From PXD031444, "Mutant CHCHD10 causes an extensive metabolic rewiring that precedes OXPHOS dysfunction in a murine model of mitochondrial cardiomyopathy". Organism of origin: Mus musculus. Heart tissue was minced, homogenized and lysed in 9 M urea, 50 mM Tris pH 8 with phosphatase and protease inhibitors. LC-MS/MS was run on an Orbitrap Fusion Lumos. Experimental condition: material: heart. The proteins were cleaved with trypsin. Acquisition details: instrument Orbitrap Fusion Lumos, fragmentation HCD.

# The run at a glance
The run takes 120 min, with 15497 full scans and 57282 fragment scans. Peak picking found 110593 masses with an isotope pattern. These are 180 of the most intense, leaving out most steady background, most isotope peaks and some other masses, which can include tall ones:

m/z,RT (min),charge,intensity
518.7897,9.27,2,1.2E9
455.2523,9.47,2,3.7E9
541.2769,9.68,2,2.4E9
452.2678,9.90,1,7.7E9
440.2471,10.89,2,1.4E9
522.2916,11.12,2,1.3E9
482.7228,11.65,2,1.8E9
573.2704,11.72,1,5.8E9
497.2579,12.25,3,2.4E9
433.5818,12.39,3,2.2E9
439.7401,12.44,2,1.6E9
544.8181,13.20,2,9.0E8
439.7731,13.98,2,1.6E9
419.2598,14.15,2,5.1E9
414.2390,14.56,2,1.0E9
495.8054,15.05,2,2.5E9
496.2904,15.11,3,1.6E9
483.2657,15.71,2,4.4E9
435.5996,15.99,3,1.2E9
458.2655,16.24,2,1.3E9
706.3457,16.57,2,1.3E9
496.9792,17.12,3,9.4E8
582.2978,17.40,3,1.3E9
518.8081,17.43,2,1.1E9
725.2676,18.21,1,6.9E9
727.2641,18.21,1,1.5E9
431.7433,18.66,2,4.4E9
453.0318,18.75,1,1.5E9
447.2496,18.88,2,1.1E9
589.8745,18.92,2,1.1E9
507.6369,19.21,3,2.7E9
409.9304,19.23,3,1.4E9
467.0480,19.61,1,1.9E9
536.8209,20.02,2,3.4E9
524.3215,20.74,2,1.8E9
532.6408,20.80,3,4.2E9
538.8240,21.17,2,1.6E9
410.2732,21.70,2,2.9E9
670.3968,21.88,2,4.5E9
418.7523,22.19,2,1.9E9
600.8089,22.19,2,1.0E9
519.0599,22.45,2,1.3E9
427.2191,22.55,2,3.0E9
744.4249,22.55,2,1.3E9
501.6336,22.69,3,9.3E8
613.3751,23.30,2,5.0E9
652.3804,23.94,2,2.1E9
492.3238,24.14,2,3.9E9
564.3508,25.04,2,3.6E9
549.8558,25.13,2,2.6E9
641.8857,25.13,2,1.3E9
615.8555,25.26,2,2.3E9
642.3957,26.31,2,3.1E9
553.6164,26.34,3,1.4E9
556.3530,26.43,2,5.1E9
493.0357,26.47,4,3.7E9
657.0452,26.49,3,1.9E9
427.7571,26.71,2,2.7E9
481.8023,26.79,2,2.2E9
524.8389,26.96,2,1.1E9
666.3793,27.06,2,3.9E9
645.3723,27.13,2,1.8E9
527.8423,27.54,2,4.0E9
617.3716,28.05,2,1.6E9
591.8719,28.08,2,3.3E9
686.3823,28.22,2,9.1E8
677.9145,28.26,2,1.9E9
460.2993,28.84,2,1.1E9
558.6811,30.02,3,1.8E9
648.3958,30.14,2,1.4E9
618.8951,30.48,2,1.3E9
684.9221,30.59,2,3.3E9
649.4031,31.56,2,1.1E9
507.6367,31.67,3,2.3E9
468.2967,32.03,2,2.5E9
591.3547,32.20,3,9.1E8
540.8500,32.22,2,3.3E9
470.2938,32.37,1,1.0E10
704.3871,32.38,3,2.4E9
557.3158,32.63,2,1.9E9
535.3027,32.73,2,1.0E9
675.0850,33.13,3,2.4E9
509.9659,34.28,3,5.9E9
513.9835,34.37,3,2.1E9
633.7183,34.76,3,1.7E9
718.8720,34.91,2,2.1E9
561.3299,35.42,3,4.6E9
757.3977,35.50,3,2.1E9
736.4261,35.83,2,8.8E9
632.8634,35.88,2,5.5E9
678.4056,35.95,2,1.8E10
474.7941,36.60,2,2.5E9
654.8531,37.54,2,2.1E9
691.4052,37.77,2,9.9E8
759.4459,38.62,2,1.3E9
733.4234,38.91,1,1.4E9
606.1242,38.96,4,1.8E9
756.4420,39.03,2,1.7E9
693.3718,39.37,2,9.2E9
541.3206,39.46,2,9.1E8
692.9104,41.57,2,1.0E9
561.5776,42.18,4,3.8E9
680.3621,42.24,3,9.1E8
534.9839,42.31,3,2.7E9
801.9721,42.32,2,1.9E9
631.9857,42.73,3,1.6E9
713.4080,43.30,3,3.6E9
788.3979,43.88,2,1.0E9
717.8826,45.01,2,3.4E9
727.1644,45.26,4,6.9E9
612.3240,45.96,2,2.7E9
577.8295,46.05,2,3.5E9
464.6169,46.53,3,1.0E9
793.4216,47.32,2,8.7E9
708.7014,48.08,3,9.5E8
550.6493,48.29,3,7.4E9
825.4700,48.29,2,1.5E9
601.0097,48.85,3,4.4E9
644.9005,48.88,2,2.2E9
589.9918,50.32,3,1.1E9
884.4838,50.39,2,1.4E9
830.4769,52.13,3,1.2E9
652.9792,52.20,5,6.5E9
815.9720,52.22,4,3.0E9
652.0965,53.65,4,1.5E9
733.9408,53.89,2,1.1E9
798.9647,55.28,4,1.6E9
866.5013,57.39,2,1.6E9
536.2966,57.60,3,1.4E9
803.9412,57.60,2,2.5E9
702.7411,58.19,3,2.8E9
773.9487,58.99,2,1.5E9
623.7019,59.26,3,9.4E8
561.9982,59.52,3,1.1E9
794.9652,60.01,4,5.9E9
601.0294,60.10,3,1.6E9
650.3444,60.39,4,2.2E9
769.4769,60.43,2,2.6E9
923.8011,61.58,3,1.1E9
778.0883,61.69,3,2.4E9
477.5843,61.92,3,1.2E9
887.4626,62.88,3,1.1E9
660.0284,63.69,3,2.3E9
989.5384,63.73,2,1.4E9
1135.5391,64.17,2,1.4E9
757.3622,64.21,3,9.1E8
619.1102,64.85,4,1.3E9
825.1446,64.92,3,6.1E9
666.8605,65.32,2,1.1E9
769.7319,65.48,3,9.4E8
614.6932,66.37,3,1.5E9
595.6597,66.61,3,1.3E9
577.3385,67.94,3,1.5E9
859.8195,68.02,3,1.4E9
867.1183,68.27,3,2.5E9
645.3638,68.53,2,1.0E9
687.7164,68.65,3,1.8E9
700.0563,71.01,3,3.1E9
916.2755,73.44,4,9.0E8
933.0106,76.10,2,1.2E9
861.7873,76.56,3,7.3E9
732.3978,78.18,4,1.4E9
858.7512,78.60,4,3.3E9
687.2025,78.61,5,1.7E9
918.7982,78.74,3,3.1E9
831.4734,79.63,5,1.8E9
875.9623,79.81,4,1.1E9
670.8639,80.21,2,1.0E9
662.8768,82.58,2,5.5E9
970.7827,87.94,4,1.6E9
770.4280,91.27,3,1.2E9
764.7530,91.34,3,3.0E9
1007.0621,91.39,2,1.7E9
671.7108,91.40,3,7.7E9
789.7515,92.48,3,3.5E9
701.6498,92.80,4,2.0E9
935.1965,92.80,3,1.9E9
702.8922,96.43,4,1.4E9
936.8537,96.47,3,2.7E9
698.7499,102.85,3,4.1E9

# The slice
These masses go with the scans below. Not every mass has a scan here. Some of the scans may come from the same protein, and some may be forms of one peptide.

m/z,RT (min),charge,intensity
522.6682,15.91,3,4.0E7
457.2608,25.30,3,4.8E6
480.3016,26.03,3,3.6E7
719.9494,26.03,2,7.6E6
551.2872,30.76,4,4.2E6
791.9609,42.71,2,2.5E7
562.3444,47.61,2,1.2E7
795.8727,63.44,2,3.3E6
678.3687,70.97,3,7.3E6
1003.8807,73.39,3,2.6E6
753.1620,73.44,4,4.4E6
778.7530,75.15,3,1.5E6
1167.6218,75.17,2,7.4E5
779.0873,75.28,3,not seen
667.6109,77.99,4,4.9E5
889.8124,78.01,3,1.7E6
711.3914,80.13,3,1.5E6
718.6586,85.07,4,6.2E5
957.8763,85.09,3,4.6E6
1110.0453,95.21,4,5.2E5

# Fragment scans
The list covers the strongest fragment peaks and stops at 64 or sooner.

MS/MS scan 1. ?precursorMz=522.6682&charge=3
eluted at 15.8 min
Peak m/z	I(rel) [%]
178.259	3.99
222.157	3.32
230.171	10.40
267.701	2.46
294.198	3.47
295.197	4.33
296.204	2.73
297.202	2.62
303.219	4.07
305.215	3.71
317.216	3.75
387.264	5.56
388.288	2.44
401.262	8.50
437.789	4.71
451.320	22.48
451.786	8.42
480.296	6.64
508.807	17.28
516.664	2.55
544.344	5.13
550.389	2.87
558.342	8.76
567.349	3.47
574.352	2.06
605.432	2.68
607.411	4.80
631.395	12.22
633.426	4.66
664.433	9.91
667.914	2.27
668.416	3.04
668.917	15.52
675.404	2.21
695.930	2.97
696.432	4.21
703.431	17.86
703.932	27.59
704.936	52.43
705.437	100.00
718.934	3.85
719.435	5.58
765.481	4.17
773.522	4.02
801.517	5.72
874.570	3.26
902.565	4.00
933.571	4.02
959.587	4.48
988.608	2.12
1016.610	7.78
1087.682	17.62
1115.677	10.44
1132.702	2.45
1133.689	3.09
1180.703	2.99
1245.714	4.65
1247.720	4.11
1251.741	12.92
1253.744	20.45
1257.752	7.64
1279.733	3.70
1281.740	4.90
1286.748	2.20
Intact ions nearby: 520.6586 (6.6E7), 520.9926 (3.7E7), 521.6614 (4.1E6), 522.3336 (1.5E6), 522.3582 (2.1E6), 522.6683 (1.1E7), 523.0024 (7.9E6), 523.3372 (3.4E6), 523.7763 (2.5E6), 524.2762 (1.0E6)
Fragment ions: no ion series assigned
Sequences that fit: unidentified

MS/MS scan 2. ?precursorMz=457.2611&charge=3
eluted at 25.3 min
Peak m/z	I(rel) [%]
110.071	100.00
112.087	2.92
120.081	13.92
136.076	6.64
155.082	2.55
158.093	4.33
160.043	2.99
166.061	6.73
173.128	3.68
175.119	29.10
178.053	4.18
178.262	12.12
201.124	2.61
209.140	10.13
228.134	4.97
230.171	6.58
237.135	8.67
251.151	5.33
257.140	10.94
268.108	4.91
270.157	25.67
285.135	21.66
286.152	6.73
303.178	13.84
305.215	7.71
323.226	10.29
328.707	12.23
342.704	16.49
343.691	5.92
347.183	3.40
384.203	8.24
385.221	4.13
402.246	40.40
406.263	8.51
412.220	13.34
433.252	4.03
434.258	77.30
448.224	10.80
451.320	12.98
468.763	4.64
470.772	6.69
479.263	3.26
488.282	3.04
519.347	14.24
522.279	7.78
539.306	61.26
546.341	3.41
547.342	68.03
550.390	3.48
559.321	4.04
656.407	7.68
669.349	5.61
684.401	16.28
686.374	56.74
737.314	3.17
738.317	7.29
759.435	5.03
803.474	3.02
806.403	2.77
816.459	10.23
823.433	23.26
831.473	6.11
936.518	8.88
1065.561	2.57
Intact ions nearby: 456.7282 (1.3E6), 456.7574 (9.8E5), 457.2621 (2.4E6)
Fragment ions:
110.07 → immonium H
112.09 → immonium R-NH3
120.08 → immonium F
158.09 → y1-NH3
175.12 → y1
209.14 → int. HV-CO
228.13 → int. VQ
237.14 → int. HV
251.15 → int. IH
257.14 → int. HF-CO
270.16 → y4++
285.14 → int. HF
286.15 → y2-NH3
303.18 → y2
305.22 → whole tag
342.70 → b3++
343.69 → y5++
384.20 → int. FHV
385.22 → y3-NH3
402.25 → y3
406.26 → a1
412.22 → y6++
434.26 → b1
468.76 → y7++
519.35 → a2
522.28 → y4-NH3
539.31 → y4
547.34 → b2
656.41 → a3
669.35 → y5-NH3
684.40 → b3
686.37 → y5
803.47 → a4
806.40 → y6-NH3
823.43 → y6
831.47 → b4
936.52 → y7
Sequences that fit:
#1 (+304.21)-EIHFHVQR, high, 99%

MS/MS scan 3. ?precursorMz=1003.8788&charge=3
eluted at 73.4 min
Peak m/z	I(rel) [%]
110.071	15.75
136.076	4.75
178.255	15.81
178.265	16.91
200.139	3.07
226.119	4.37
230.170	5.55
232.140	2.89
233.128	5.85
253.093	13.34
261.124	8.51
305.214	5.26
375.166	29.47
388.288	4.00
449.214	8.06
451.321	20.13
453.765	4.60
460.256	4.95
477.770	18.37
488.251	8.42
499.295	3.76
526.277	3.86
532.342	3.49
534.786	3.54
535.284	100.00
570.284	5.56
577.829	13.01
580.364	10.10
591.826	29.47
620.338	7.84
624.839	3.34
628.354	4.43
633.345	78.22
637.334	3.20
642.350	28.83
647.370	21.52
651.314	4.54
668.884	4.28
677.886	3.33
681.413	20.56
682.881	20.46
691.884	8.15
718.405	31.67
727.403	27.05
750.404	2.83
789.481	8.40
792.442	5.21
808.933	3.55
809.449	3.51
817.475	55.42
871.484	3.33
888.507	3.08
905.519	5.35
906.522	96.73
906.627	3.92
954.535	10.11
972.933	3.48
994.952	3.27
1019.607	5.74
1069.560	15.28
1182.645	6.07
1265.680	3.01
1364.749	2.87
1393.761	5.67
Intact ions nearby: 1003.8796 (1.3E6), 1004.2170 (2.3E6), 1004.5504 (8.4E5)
Fragment ions:
110.07 → immonium H
136.08 → immonium Y
226.12 → int. PQ
233.13 → int. YP-CO
253.09 → int. HD
261.12 → int. YP
305.21 → whole tag
375.17 → int. PYN
451.32 → y1
453.77 → y5++
477.77 → b6++
488.25 → int. PYNI
526.28 → b7-H2O++
532.34 → b2
535.28 → b7++
580.36 → y2
591.83 → b8++
633.35 → b9-H2O++
642.35 → b9++
647.37 → b3
681.41 → y3
682.88 → b10-H2O++
691.88 → b10++
718.41 → b4
727.40 → b11++
789.48 → a5
792.44 → y4-NH3
808.93 → b12++
817.48 → b5
888.51 → y5-H2O
906.52 → y5
954.54 → b6
1019.61 → y6
1069.56 → b7
1182.65 → b8
1265.68 → b9-H2O
1364.75 → b10-H2O
1393.76 → y9
Sequences that fit:
#1 (+304.21)-NLDAVHDITVAYPYNIPQTEK(+304.21), high, 99%

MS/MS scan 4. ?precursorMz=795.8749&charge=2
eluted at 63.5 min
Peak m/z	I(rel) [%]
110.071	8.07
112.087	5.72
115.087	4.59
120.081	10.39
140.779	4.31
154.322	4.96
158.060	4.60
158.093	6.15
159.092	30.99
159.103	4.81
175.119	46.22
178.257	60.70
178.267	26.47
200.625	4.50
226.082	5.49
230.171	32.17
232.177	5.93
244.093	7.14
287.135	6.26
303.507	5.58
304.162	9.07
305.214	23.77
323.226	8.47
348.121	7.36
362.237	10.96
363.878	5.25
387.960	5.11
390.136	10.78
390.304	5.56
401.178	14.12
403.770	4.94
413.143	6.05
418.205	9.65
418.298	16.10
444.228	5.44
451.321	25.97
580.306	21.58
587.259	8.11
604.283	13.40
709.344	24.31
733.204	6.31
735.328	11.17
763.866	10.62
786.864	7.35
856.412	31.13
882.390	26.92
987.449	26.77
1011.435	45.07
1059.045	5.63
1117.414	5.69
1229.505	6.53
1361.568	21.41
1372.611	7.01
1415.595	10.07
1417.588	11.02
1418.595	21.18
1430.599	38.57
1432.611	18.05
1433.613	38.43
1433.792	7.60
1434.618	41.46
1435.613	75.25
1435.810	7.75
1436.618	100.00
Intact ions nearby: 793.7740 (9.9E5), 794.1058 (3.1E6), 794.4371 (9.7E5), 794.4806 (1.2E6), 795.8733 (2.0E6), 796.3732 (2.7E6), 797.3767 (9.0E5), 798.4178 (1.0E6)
Fragment ions:
112.09 → immonium R-NH3
120.08 → immonium F
158.09 → y1-NH3
159.09 → immonium W
175.12 → y1
287.14 → y2-NH3
304.16 → y2
305.21 → whole tag
362.24 → b1
401.18 → y3-NH3
418.21 → y3
580.31 → b2
587.26 → y4-NH3
604.28 → y4
709.34 → b3
735.33 → y5
786.86 → precursor-H2O++
856.41 → b4
882.39 → y6
987.45 → b5
1011.44 → y7
1229.51 → y8
Sequences that fit:
#1 (+304.21)-GW(+31.99)EFMWNER, fairly high, 90%

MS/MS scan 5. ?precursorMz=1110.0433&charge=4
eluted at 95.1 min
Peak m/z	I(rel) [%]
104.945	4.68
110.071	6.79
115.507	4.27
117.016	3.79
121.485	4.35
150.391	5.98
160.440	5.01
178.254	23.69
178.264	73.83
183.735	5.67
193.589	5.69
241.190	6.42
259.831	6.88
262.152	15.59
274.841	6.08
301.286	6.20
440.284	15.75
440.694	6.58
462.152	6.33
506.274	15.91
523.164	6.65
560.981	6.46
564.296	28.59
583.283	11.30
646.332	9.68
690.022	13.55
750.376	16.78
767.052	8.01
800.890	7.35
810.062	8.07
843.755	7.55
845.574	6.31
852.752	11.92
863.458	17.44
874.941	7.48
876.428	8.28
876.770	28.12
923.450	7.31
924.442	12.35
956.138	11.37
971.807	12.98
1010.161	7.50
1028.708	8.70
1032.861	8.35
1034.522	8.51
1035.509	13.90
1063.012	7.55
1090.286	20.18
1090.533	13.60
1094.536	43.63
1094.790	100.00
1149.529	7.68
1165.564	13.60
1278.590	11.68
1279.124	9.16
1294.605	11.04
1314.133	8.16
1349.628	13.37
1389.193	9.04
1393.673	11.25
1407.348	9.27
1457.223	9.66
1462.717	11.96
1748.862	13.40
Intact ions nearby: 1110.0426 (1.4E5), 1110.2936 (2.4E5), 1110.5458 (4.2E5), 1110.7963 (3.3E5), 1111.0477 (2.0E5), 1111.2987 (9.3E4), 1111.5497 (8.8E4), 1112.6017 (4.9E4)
Fragment ions: no ion series assigned
Sequences that fit: unidentified

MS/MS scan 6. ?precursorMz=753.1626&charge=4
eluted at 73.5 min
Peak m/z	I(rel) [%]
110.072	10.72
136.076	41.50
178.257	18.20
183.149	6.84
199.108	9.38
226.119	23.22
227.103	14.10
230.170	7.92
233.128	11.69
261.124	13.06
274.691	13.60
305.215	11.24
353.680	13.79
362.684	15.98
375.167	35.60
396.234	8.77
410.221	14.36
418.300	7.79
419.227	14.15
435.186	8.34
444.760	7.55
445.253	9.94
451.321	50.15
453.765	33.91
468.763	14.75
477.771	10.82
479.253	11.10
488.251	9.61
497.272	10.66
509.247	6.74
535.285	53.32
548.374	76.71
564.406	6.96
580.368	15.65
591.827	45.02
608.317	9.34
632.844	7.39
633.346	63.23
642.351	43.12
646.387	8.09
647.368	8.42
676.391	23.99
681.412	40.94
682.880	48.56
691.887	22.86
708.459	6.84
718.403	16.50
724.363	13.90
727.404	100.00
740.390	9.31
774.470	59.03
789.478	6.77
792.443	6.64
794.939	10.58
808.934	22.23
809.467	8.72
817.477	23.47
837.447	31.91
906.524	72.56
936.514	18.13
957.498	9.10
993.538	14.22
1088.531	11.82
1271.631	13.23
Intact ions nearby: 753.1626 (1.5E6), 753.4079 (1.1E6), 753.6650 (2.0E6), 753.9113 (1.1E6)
Same neutral mass as scan 3, in a different charge state and at about the same time. The peaks in common include scan 3's b10++, b11++, b12++, y1, y2, y3, y5 and y5++.
Fragment ions:
110.07 → immonium H
136.08 → immonium Y
226.12 → int. PQ
233.13 → int. YP-CO
261.12 → int. YP
305.22 → whole tag
375.17 → int. PYN
396.23 → y4-H2O++
444.76 → y5-H2O++
445.25 → y5-NH3++
451.32 → y1
453.77 → y5++
468.76 → b6-H2O++
477.77 → b6++
488.25 → int. PYNI
535.29 → b7++
580.37 → y2
591.83 → b8++
633.35 → b9-H2O++
642.35 → b9++
647.37 → b3
681.41 → y3
682.88 → b10-H2O++
691.89 → b10++
718.40 → b4
727.40 → b11++
789.48 → a5
792.44 → y4-NH3
808.93 → b12++
809.47 → y4
817.48 → b5
906.52 → y5
Sequences that fit:
#1 (+304.21)-NLDAVHDITVAYPYNIPQTEK(+304.21), high, 98%
Further peaks fit a co-eluting peptide: (+304.21)-GM(+15.99)NTLVGYDLVPEPK(+304.21) [z=3] - y2 548.37, b4 724.36, y4 774.47, b5 837.45, b6 936.51, b7 993.54, b9 1271.63

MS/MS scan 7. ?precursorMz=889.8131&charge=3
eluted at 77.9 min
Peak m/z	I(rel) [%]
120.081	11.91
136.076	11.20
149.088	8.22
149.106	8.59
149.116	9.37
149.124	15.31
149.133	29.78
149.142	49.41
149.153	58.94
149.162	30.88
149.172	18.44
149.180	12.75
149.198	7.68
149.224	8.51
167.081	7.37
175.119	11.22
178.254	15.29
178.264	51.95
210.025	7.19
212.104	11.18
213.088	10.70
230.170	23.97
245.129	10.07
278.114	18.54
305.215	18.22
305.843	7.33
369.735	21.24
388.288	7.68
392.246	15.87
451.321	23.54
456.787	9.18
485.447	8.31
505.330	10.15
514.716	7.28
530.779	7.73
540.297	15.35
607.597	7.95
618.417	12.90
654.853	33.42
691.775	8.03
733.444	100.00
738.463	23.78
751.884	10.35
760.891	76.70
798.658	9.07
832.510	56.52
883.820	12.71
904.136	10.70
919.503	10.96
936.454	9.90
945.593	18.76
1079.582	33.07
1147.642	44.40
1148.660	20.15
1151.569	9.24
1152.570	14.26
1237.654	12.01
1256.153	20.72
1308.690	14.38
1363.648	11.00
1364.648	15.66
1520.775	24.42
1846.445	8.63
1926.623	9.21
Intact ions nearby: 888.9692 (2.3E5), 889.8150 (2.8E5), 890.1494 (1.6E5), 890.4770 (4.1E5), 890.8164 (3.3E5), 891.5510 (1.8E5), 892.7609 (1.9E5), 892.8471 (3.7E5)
Fragment ions:
175.12 → y1
213.09 → int. DP
305.22 → whole tag
369.74 → y3++
392.25 → b1
505.33 → b2
540.30 → y6++
618.42 → b3
654.85 → y9++
733.44 → b4
738.46 → y3
751.88 → y11-H2O++
760.89 → y11++
832.51 → b5
945.59 → b6
1079.58 → y6
1147.64 → b8
1237.65 → y8
1308.69 → y9
1520.78 → y11
Sequences that fit:
#1 (+304.21)-SLLDVISDPDAGTPEDK(+304.21)MR, high, 99%

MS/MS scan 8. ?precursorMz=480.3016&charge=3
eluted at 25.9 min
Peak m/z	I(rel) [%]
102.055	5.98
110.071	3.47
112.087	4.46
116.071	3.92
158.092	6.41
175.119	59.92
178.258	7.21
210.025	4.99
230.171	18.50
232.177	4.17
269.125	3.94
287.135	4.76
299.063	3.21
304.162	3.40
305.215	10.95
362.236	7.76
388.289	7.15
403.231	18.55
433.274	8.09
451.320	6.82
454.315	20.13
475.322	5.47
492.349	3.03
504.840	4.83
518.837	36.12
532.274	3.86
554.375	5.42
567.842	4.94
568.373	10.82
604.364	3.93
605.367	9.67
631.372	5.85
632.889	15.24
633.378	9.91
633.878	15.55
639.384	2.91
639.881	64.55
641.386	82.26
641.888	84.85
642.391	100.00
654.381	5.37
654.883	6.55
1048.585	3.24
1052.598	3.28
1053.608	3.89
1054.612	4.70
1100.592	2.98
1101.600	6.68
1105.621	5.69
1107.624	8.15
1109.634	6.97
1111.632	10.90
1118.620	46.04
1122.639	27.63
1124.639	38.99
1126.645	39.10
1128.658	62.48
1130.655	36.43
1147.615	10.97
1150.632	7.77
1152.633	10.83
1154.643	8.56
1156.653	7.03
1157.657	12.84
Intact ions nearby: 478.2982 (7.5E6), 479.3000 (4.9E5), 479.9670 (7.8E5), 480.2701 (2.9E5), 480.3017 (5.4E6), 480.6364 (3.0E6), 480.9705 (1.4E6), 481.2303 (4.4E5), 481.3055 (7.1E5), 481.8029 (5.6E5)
Fragment ions:
102.06 → immonium E
112.09 → immonium R-NH3
158.09 → y1-NH3
175.12 → y1
287.14 → y2-NH3
304.16 → y2
305.22 → whole tag
362.24 → b1
403.23 → y3
454.32 → b3++
475.32 → b2
518.84 → b4++
532.27 → y4
568.37 → b5++
632.89 → b6++
Sequences that fit:
#1 (+304.21)-GLK(+304.21)EVER, high, 99%

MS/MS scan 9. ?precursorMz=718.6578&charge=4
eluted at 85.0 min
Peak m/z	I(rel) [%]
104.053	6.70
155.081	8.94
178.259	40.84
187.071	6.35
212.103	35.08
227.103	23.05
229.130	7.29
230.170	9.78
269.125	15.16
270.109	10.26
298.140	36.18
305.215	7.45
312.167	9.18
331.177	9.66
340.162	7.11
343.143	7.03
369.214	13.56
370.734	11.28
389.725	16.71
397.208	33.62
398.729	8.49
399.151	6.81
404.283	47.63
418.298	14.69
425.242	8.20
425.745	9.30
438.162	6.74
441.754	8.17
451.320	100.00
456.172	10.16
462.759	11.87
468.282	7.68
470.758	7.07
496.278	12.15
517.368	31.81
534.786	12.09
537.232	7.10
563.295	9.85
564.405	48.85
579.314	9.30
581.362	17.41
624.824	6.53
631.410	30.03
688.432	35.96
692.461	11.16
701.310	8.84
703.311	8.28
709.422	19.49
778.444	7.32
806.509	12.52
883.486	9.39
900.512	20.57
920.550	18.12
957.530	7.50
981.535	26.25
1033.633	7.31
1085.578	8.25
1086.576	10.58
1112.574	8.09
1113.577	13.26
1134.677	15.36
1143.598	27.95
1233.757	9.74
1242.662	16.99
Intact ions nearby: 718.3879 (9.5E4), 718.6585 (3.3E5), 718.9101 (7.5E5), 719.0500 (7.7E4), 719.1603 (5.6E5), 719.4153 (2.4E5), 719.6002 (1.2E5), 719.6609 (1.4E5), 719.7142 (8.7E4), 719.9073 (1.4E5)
Fragment ions:
155.08 → int. GP
187.07 → int. GE
227.10 → int. PE
269.13 → int. NGP
270.11 → int. GPD
298.14 → int. PEA
305.22 → whole tag
397.21 → int. VPEA
399.15 → int. PDGE
404.28 → b1
451.32 → y1
456.17 → int. PDGEG
496.28 → int. PEAVV
517.37 → b2
564.41 → y2
631.41 → b3
688.43 → b4
692.46 → y3
806.51 → y4
883.49 → b6-NH3
900.51 → b6
920.55 → y5
957.53 → b7
1033.63 → y6
1086.58 → b8
1134.68 → y7
1143.60 → b9
1233.76 → y8
1242.66 → b10
Sequences that fit:
#1 (+304.21)-VLNGPDGEGVPEAVVTLNNQIK(+304.21), high, 99%

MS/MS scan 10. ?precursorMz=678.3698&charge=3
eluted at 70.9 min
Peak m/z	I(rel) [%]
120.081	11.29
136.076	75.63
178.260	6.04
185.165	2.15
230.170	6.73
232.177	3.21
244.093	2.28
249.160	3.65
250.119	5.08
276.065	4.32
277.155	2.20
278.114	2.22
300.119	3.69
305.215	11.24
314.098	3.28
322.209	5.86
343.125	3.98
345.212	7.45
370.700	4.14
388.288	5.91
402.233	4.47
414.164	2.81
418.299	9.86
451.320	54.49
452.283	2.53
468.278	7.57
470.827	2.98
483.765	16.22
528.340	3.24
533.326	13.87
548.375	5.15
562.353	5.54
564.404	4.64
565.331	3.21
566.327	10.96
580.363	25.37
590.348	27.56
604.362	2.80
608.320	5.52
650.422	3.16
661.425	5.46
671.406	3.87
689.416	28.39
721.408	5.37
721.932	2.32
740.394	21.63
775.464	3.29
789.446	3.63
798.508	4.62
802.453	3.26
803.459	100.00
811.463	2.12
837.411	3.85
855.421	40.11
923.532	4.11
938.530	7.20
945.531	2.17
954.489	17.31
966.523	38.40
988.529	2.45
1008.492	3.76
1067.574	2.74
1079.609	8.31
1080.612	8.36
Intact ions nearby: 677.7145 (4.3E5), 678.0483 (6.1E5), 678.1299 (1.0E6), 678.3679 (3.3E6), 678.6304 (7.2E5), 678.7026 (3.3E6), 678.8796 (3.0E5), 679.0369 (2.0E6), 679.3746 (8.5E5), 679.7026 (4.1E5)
Fragment ions:
136.08 → immonium Y
249.16 → int. YL-CO
250.12 → int. NY-CO
276.07 → int. DC(+57.02)
277.16 → int. YL
278.11 → int. NY
305.22 → whole tag
370.70 → y3++
418.30 → b1
451.32 → y1
533.33 → b2
562.35 → a3
580.36 → y2
590.35 → b3
661.43 → a4
671.41 → b4-H2O
689.42 → b4
740.39 → y3
775.46 → a5
803.46 → b5
837.41 → y4-H2O
855.42 → y4
938.53 → a6
954.49 → y5
966.52 → b6
1067.57 → y6
1079.61 → b7
1080.61 → b7 M+1
Sequences that fit:
#1 (+304.21)-IDGVNYLVDC(+57.02)EK(+304.21), high, 99%

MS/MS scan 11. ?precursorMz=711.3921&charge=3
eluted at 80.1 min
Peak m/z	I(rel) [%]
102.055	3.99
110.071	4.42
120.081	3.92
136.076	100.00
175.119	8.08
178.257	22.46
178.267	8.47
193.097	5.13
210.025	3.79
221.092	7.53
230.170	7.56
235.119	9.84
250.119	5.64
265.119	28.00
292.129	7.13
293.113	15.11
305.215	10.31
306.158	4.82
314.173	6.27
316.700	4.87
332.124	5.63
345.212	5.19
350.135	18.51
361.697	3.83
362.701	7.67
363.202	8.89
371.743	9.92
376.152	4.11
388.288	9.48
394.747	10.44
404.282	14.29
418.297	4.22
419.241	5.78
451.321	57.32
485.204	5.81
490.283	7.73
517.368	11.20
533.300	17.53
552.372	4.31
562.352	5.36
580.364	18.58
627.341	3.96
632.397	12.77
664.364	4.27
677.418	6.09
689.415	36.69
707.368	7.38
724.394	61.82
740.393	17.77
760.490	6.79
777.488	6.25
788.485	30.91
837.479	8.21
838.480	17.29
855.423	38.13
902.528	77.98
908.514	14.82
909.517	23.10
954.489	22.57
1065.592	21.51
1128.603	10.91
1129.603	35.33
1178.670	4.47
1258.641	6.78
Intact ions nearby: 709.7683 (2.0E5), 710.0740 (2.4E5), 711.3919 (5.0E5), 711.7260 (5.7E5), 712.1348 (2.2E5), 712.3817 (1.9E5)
Compared with scan 10, this peptide measures about 99.07 Da heavier. The peaks in common include scan 10's y1, y2, y3, y4 and y5. Shifted by that mass: that scan's b1 to 517.37 (b2 here), b2 to 632.40 (b3 here), b3 to 689.42 (b4 here), b4 to 788.49 (b5 here), b5 to 902.53 (b6 here).
Fragment ions:
102.06 → immonium E
136.08 → immonium Y
305.22 → whole tag
361.70 → y3-H2O++
404.28 → b1
451.32 → y1
517.37 → b2
562.35 → y2-H2O
580.36 → y2
632.40 → b3
689.42 → b4
740.39 → y3
760.49 → a5
788.49 → b5
855.42 → y4
902.53 → b6
954.49 → y5
1065.59 → b7
1178.67 → b8
Sequences that fit:
#1 (+304.21)-VIDGVNYLVDC(+57.02)EK(+304.21), high, 99%

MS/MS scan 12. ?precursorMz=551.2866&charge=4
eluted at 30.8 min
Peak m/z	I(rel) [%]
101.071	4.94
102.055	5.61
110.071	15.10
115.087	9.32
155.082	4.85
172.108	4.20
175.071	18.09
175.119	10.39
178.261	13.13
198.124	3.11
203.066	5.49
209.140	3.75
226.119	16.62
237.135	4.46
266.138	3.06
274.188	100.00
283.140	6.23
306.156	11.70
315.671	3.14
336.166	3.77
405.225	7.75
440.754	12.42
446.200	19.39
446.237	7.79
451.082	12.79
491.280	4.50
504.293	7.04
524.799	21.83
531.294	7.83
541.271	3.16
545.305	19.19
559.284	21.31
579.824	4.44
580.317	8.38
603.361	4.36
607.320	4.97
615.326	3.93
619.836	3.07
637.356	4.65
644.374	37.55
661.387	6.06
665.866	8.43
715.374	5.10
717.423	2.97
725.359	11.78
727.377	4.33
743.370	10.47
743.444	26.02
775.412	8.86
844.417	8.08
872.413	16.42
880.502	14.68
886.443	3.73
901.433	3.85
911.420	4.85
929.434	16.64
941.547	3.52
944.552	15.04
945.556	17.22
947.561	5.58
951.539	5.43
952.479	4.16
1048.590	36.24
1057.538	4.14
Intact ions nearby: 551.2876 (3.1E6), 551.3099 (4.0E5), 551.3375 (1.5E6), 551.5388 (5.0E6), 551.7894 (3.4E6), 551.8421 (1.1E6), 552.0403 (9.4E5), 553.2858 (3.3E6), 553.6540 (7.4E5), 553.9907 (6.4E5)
Fragment ions: no ion series assigned
Sequences that fit: unknown

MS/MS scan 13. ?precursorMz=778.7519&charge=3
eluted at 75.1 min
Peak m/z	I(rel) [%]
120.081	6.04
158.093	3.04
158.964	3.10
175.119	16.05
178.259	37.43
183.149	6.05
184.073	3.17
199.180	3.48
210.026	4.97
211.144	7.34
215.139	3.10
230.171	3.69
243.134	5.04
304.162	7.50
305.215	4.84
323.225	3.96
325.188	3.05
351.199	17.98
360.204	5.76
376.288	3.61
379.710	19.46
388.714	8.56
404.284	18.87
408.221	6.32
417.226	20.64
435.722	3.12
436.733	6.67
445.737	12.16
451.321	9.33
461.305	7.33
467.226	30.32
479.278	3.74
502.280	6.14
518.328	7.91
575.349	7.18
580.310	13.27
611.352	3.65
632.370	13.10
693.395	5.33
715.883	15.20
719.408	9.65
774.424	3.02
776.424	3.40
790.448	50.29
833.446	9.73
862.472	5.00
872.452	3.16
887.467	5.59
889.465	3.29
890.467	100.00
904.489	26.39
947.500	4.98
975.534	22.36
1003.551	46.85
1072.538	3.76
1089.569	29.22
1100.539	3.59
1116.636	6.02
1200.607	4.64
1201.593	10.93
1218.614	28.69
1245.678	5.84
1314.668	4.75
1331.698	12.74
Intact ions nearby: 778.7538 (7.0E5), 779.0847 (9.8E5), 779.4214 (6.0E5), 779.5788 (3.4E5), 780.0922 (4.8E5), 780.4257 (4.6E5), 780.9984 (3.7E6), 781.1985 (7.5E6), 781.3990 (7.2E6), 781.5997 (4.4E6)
Fragment ions:
158.09 → y1-NH3
175.12 → y1
183.15 → int. PL-CO
211.14 → int. PL
215.14 → int. LE-CO
243.13 → int. LE
304.16 → y2
305.22 → whole tag
325.19 → int. NPL
376.29 → a1
404.28 → b1
461.31 → b2
467.23 → y3
518.33 → b3
575.35 → b4
580.31 → y4
632.37 → b5
693.40 → y5
719.41 → b6
776.42 → b7
790.45 → y6
833.45 → b8
862.47 → a9
872.45 → b9-H2O
887.47 → y7-NH3
890.47 → b9
904.49 → y7
975.53 → y8
1003.55 → b10
1072.54 → y9-NH3
1089.57 → y9
1116.64 → b11
1200.61 → y10-H2O
1201.59 → y10-NH3
1218.61 → y10
1245.68 → b12
1314.67 → y11-NH3
1331.70 → y11
Sequences that fit:
#1 (+304.21)-VGGGGSGGGLLENANPLIYER, high, 99%

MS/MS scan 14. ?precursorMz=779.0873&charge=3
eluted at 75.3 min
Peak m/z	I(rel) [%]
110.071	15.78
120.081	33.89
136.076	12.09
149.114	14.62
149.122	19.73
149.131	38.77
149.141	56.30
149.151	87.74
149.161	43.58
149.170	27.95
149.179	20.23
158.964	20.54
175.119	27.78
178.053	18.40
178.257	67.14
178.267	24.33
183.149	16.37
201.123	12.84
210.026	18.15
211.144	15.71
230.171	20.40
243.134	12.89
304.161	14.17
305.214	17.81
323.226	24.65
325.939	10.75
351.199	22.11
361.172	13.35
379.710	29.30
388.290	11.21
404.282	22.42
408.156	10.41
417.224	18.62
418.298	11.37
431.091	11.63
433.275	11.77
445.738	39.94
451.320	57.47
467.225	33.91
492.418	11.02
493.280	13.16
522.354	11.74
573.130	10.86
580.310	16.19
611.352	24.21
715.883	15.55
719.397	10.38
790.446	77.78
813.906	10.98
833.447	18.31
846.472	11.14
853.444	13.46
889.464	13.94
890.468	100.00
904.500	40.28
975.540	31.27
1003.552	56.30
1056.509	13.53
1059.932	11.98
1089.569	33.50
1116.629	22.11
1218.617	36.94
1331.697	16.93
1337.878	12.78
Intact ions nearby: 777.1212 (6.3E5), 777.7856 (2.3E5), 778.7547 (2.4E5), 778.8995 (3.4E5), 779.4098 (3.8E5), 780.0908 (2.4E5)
Fragment ions:
136.08 → immonium Y
175.12 → y1
304.16 → y2
305.21 → whole tag
404.28 → b1
467.23 → y3
580.31 → y4
719.40 → b6
790.45 → y6
833.45 → b8
890.47 → b9
904.50 → y7
975.54 → y8
1003.55 → b10
1089.57 → y9
1116.63 → b11
1218.62 → y10
1331.70 → y11
Sequences that fit:
#1 (+304.21)-VGGGGSGGGLLENANPLIYER isolated at M+1, high, 99%

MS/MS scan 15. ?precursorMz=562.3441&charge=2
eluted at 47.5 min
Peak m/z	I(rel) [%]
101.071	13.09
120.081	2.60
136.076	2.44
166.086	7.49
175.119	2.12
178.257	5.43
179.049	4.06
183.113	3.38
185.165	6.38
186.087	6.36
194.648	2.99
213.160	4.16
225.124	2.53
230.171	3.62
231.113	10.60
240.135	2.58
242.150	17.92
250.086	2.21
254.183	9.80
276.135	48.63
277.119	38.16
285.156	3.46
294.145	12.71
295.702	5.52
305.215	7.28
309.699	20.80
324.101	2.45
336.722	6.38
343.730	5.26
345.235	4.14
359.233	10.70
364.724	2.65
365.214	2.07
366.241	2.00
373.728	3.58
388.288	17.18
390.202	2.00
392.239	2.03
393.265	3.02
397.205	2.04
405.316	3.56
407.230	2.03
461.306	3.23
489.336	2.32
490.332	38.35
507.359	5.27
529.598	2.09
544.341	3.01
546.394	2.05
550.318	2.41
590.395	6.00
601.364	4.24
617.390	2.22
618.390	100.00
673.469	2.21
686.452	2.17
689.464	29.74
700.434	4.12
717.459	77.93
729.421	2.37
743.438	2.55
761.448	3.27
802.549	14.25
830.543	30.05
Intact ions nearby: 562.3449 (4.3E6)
Fragment ions:
101.07 → immonium Q
120.08 → immonium F
166.09 → y1
185.17 → int. VI-CO
186.09 → int. GQ
213.16 → int. VI
242.15 → int. IQ
276.14 → y2-H2O
277.12 → y2-NH3
285.16 → int. GQV
294.15 → y2
305.22 → whole tag
359.23 → b4++
390.20 → y3-NH3
405.32 → a1
407.23 → y3
490.33 → b2
590.40 → a3
601.36 → b3-NH3
618.39 → b3
689.46 → a4
700.43 → b4-NH3
717.46 → b4
802.55 → a5
830.54 → b5
Sequences that fit:
#1 K(+304.21)GQVIQF, low, 60%

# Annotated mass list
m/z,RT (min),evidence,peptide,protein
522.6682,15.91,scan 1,unassigned,-
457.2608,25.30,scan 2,(+304.21)-EIHFHVQR,Lclat1
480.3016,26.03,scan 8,(+304.21)-GLK(+304.21)EVER,Ckmt2
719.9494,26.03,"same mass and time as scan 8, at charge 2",(+304.21)-GLK(+304.21)EVER,Ckmt2
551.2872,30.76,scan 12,unassigned,-
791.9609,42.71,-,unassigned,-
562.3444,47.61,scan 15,K(+304.21)GQVIQF (uncertain),"Rpl36a, if the peptide is right"
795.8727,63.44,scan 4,(+304.21)-GW(+31.99)EFMWNER,Ckmt2 (or a close relative)
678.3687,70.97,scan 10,(+304.21)-IDGVNYLVDC(+57.02)EK(+304.21),Ckmt2
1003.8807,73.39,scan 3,(+304.21)-NLDAVHDITVAYPYNIPQTEK(+304.21),Lclat1
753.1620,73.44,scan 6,(+304.21)-NLDAVHDITVAYPYNIPQTEK(+304.21),Lclat1
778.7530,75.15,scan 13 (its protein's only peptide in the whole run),(+304.21)-VGGGGSGGGLLENANPLIYER,Ciao2b (rests on one peptide)
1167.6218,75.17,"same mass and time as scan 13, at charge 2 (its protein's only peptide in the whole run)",(+304.21)-VGGGGSGGGLLENANPLIYER,Ciao2b (rests on one peptide)
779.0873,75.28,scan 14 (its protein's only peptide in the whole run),(+304.21)-VGGGGSGGGLLENANPLIYER isolated at M+1,Ciao2b (rests on one peptide)
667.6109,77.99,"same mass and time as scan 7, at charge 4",(+304.21)-SLLDVISDPDAGTPEDK(+304.21)MR,Scfd1
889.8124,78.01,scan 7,(+304.21)-SLLDVISDPDAGTPEDK(+304.21)MR,Scfd1
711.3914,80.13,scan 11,(+304.21)-VIDGVNYLVDC(+57.02)EK(+304.21),Ckmt2
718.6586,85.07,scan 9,(+304.21)-VLNGPDGEGVPEAVVTLNNQIK(+304.21),Nomo1
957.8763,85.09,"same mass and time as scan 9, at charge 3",(+304.21)-VLNGPDGEGVPEAVVTLNNQIK(+304.21),Nomo1
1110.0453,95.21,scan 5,unassigned,-

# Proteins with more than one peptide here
- Scans 2, 3 and 6: 2 peptides of Lysocardiolipin acyltransferase 1 (Lclat1, Q3UN02). These scans cover residues 212-232 and 242-249 of its 376 residues.
- Scans 4, 8, 10 and 11: 4 peptides of Creatine kinase S-type, mitochondrial (Ckmt2, Q6P8J7). These scans cover residues 290-296, 302-310 and 387-399 of its 419 residues. 1 of the peptides could also come from a close relative.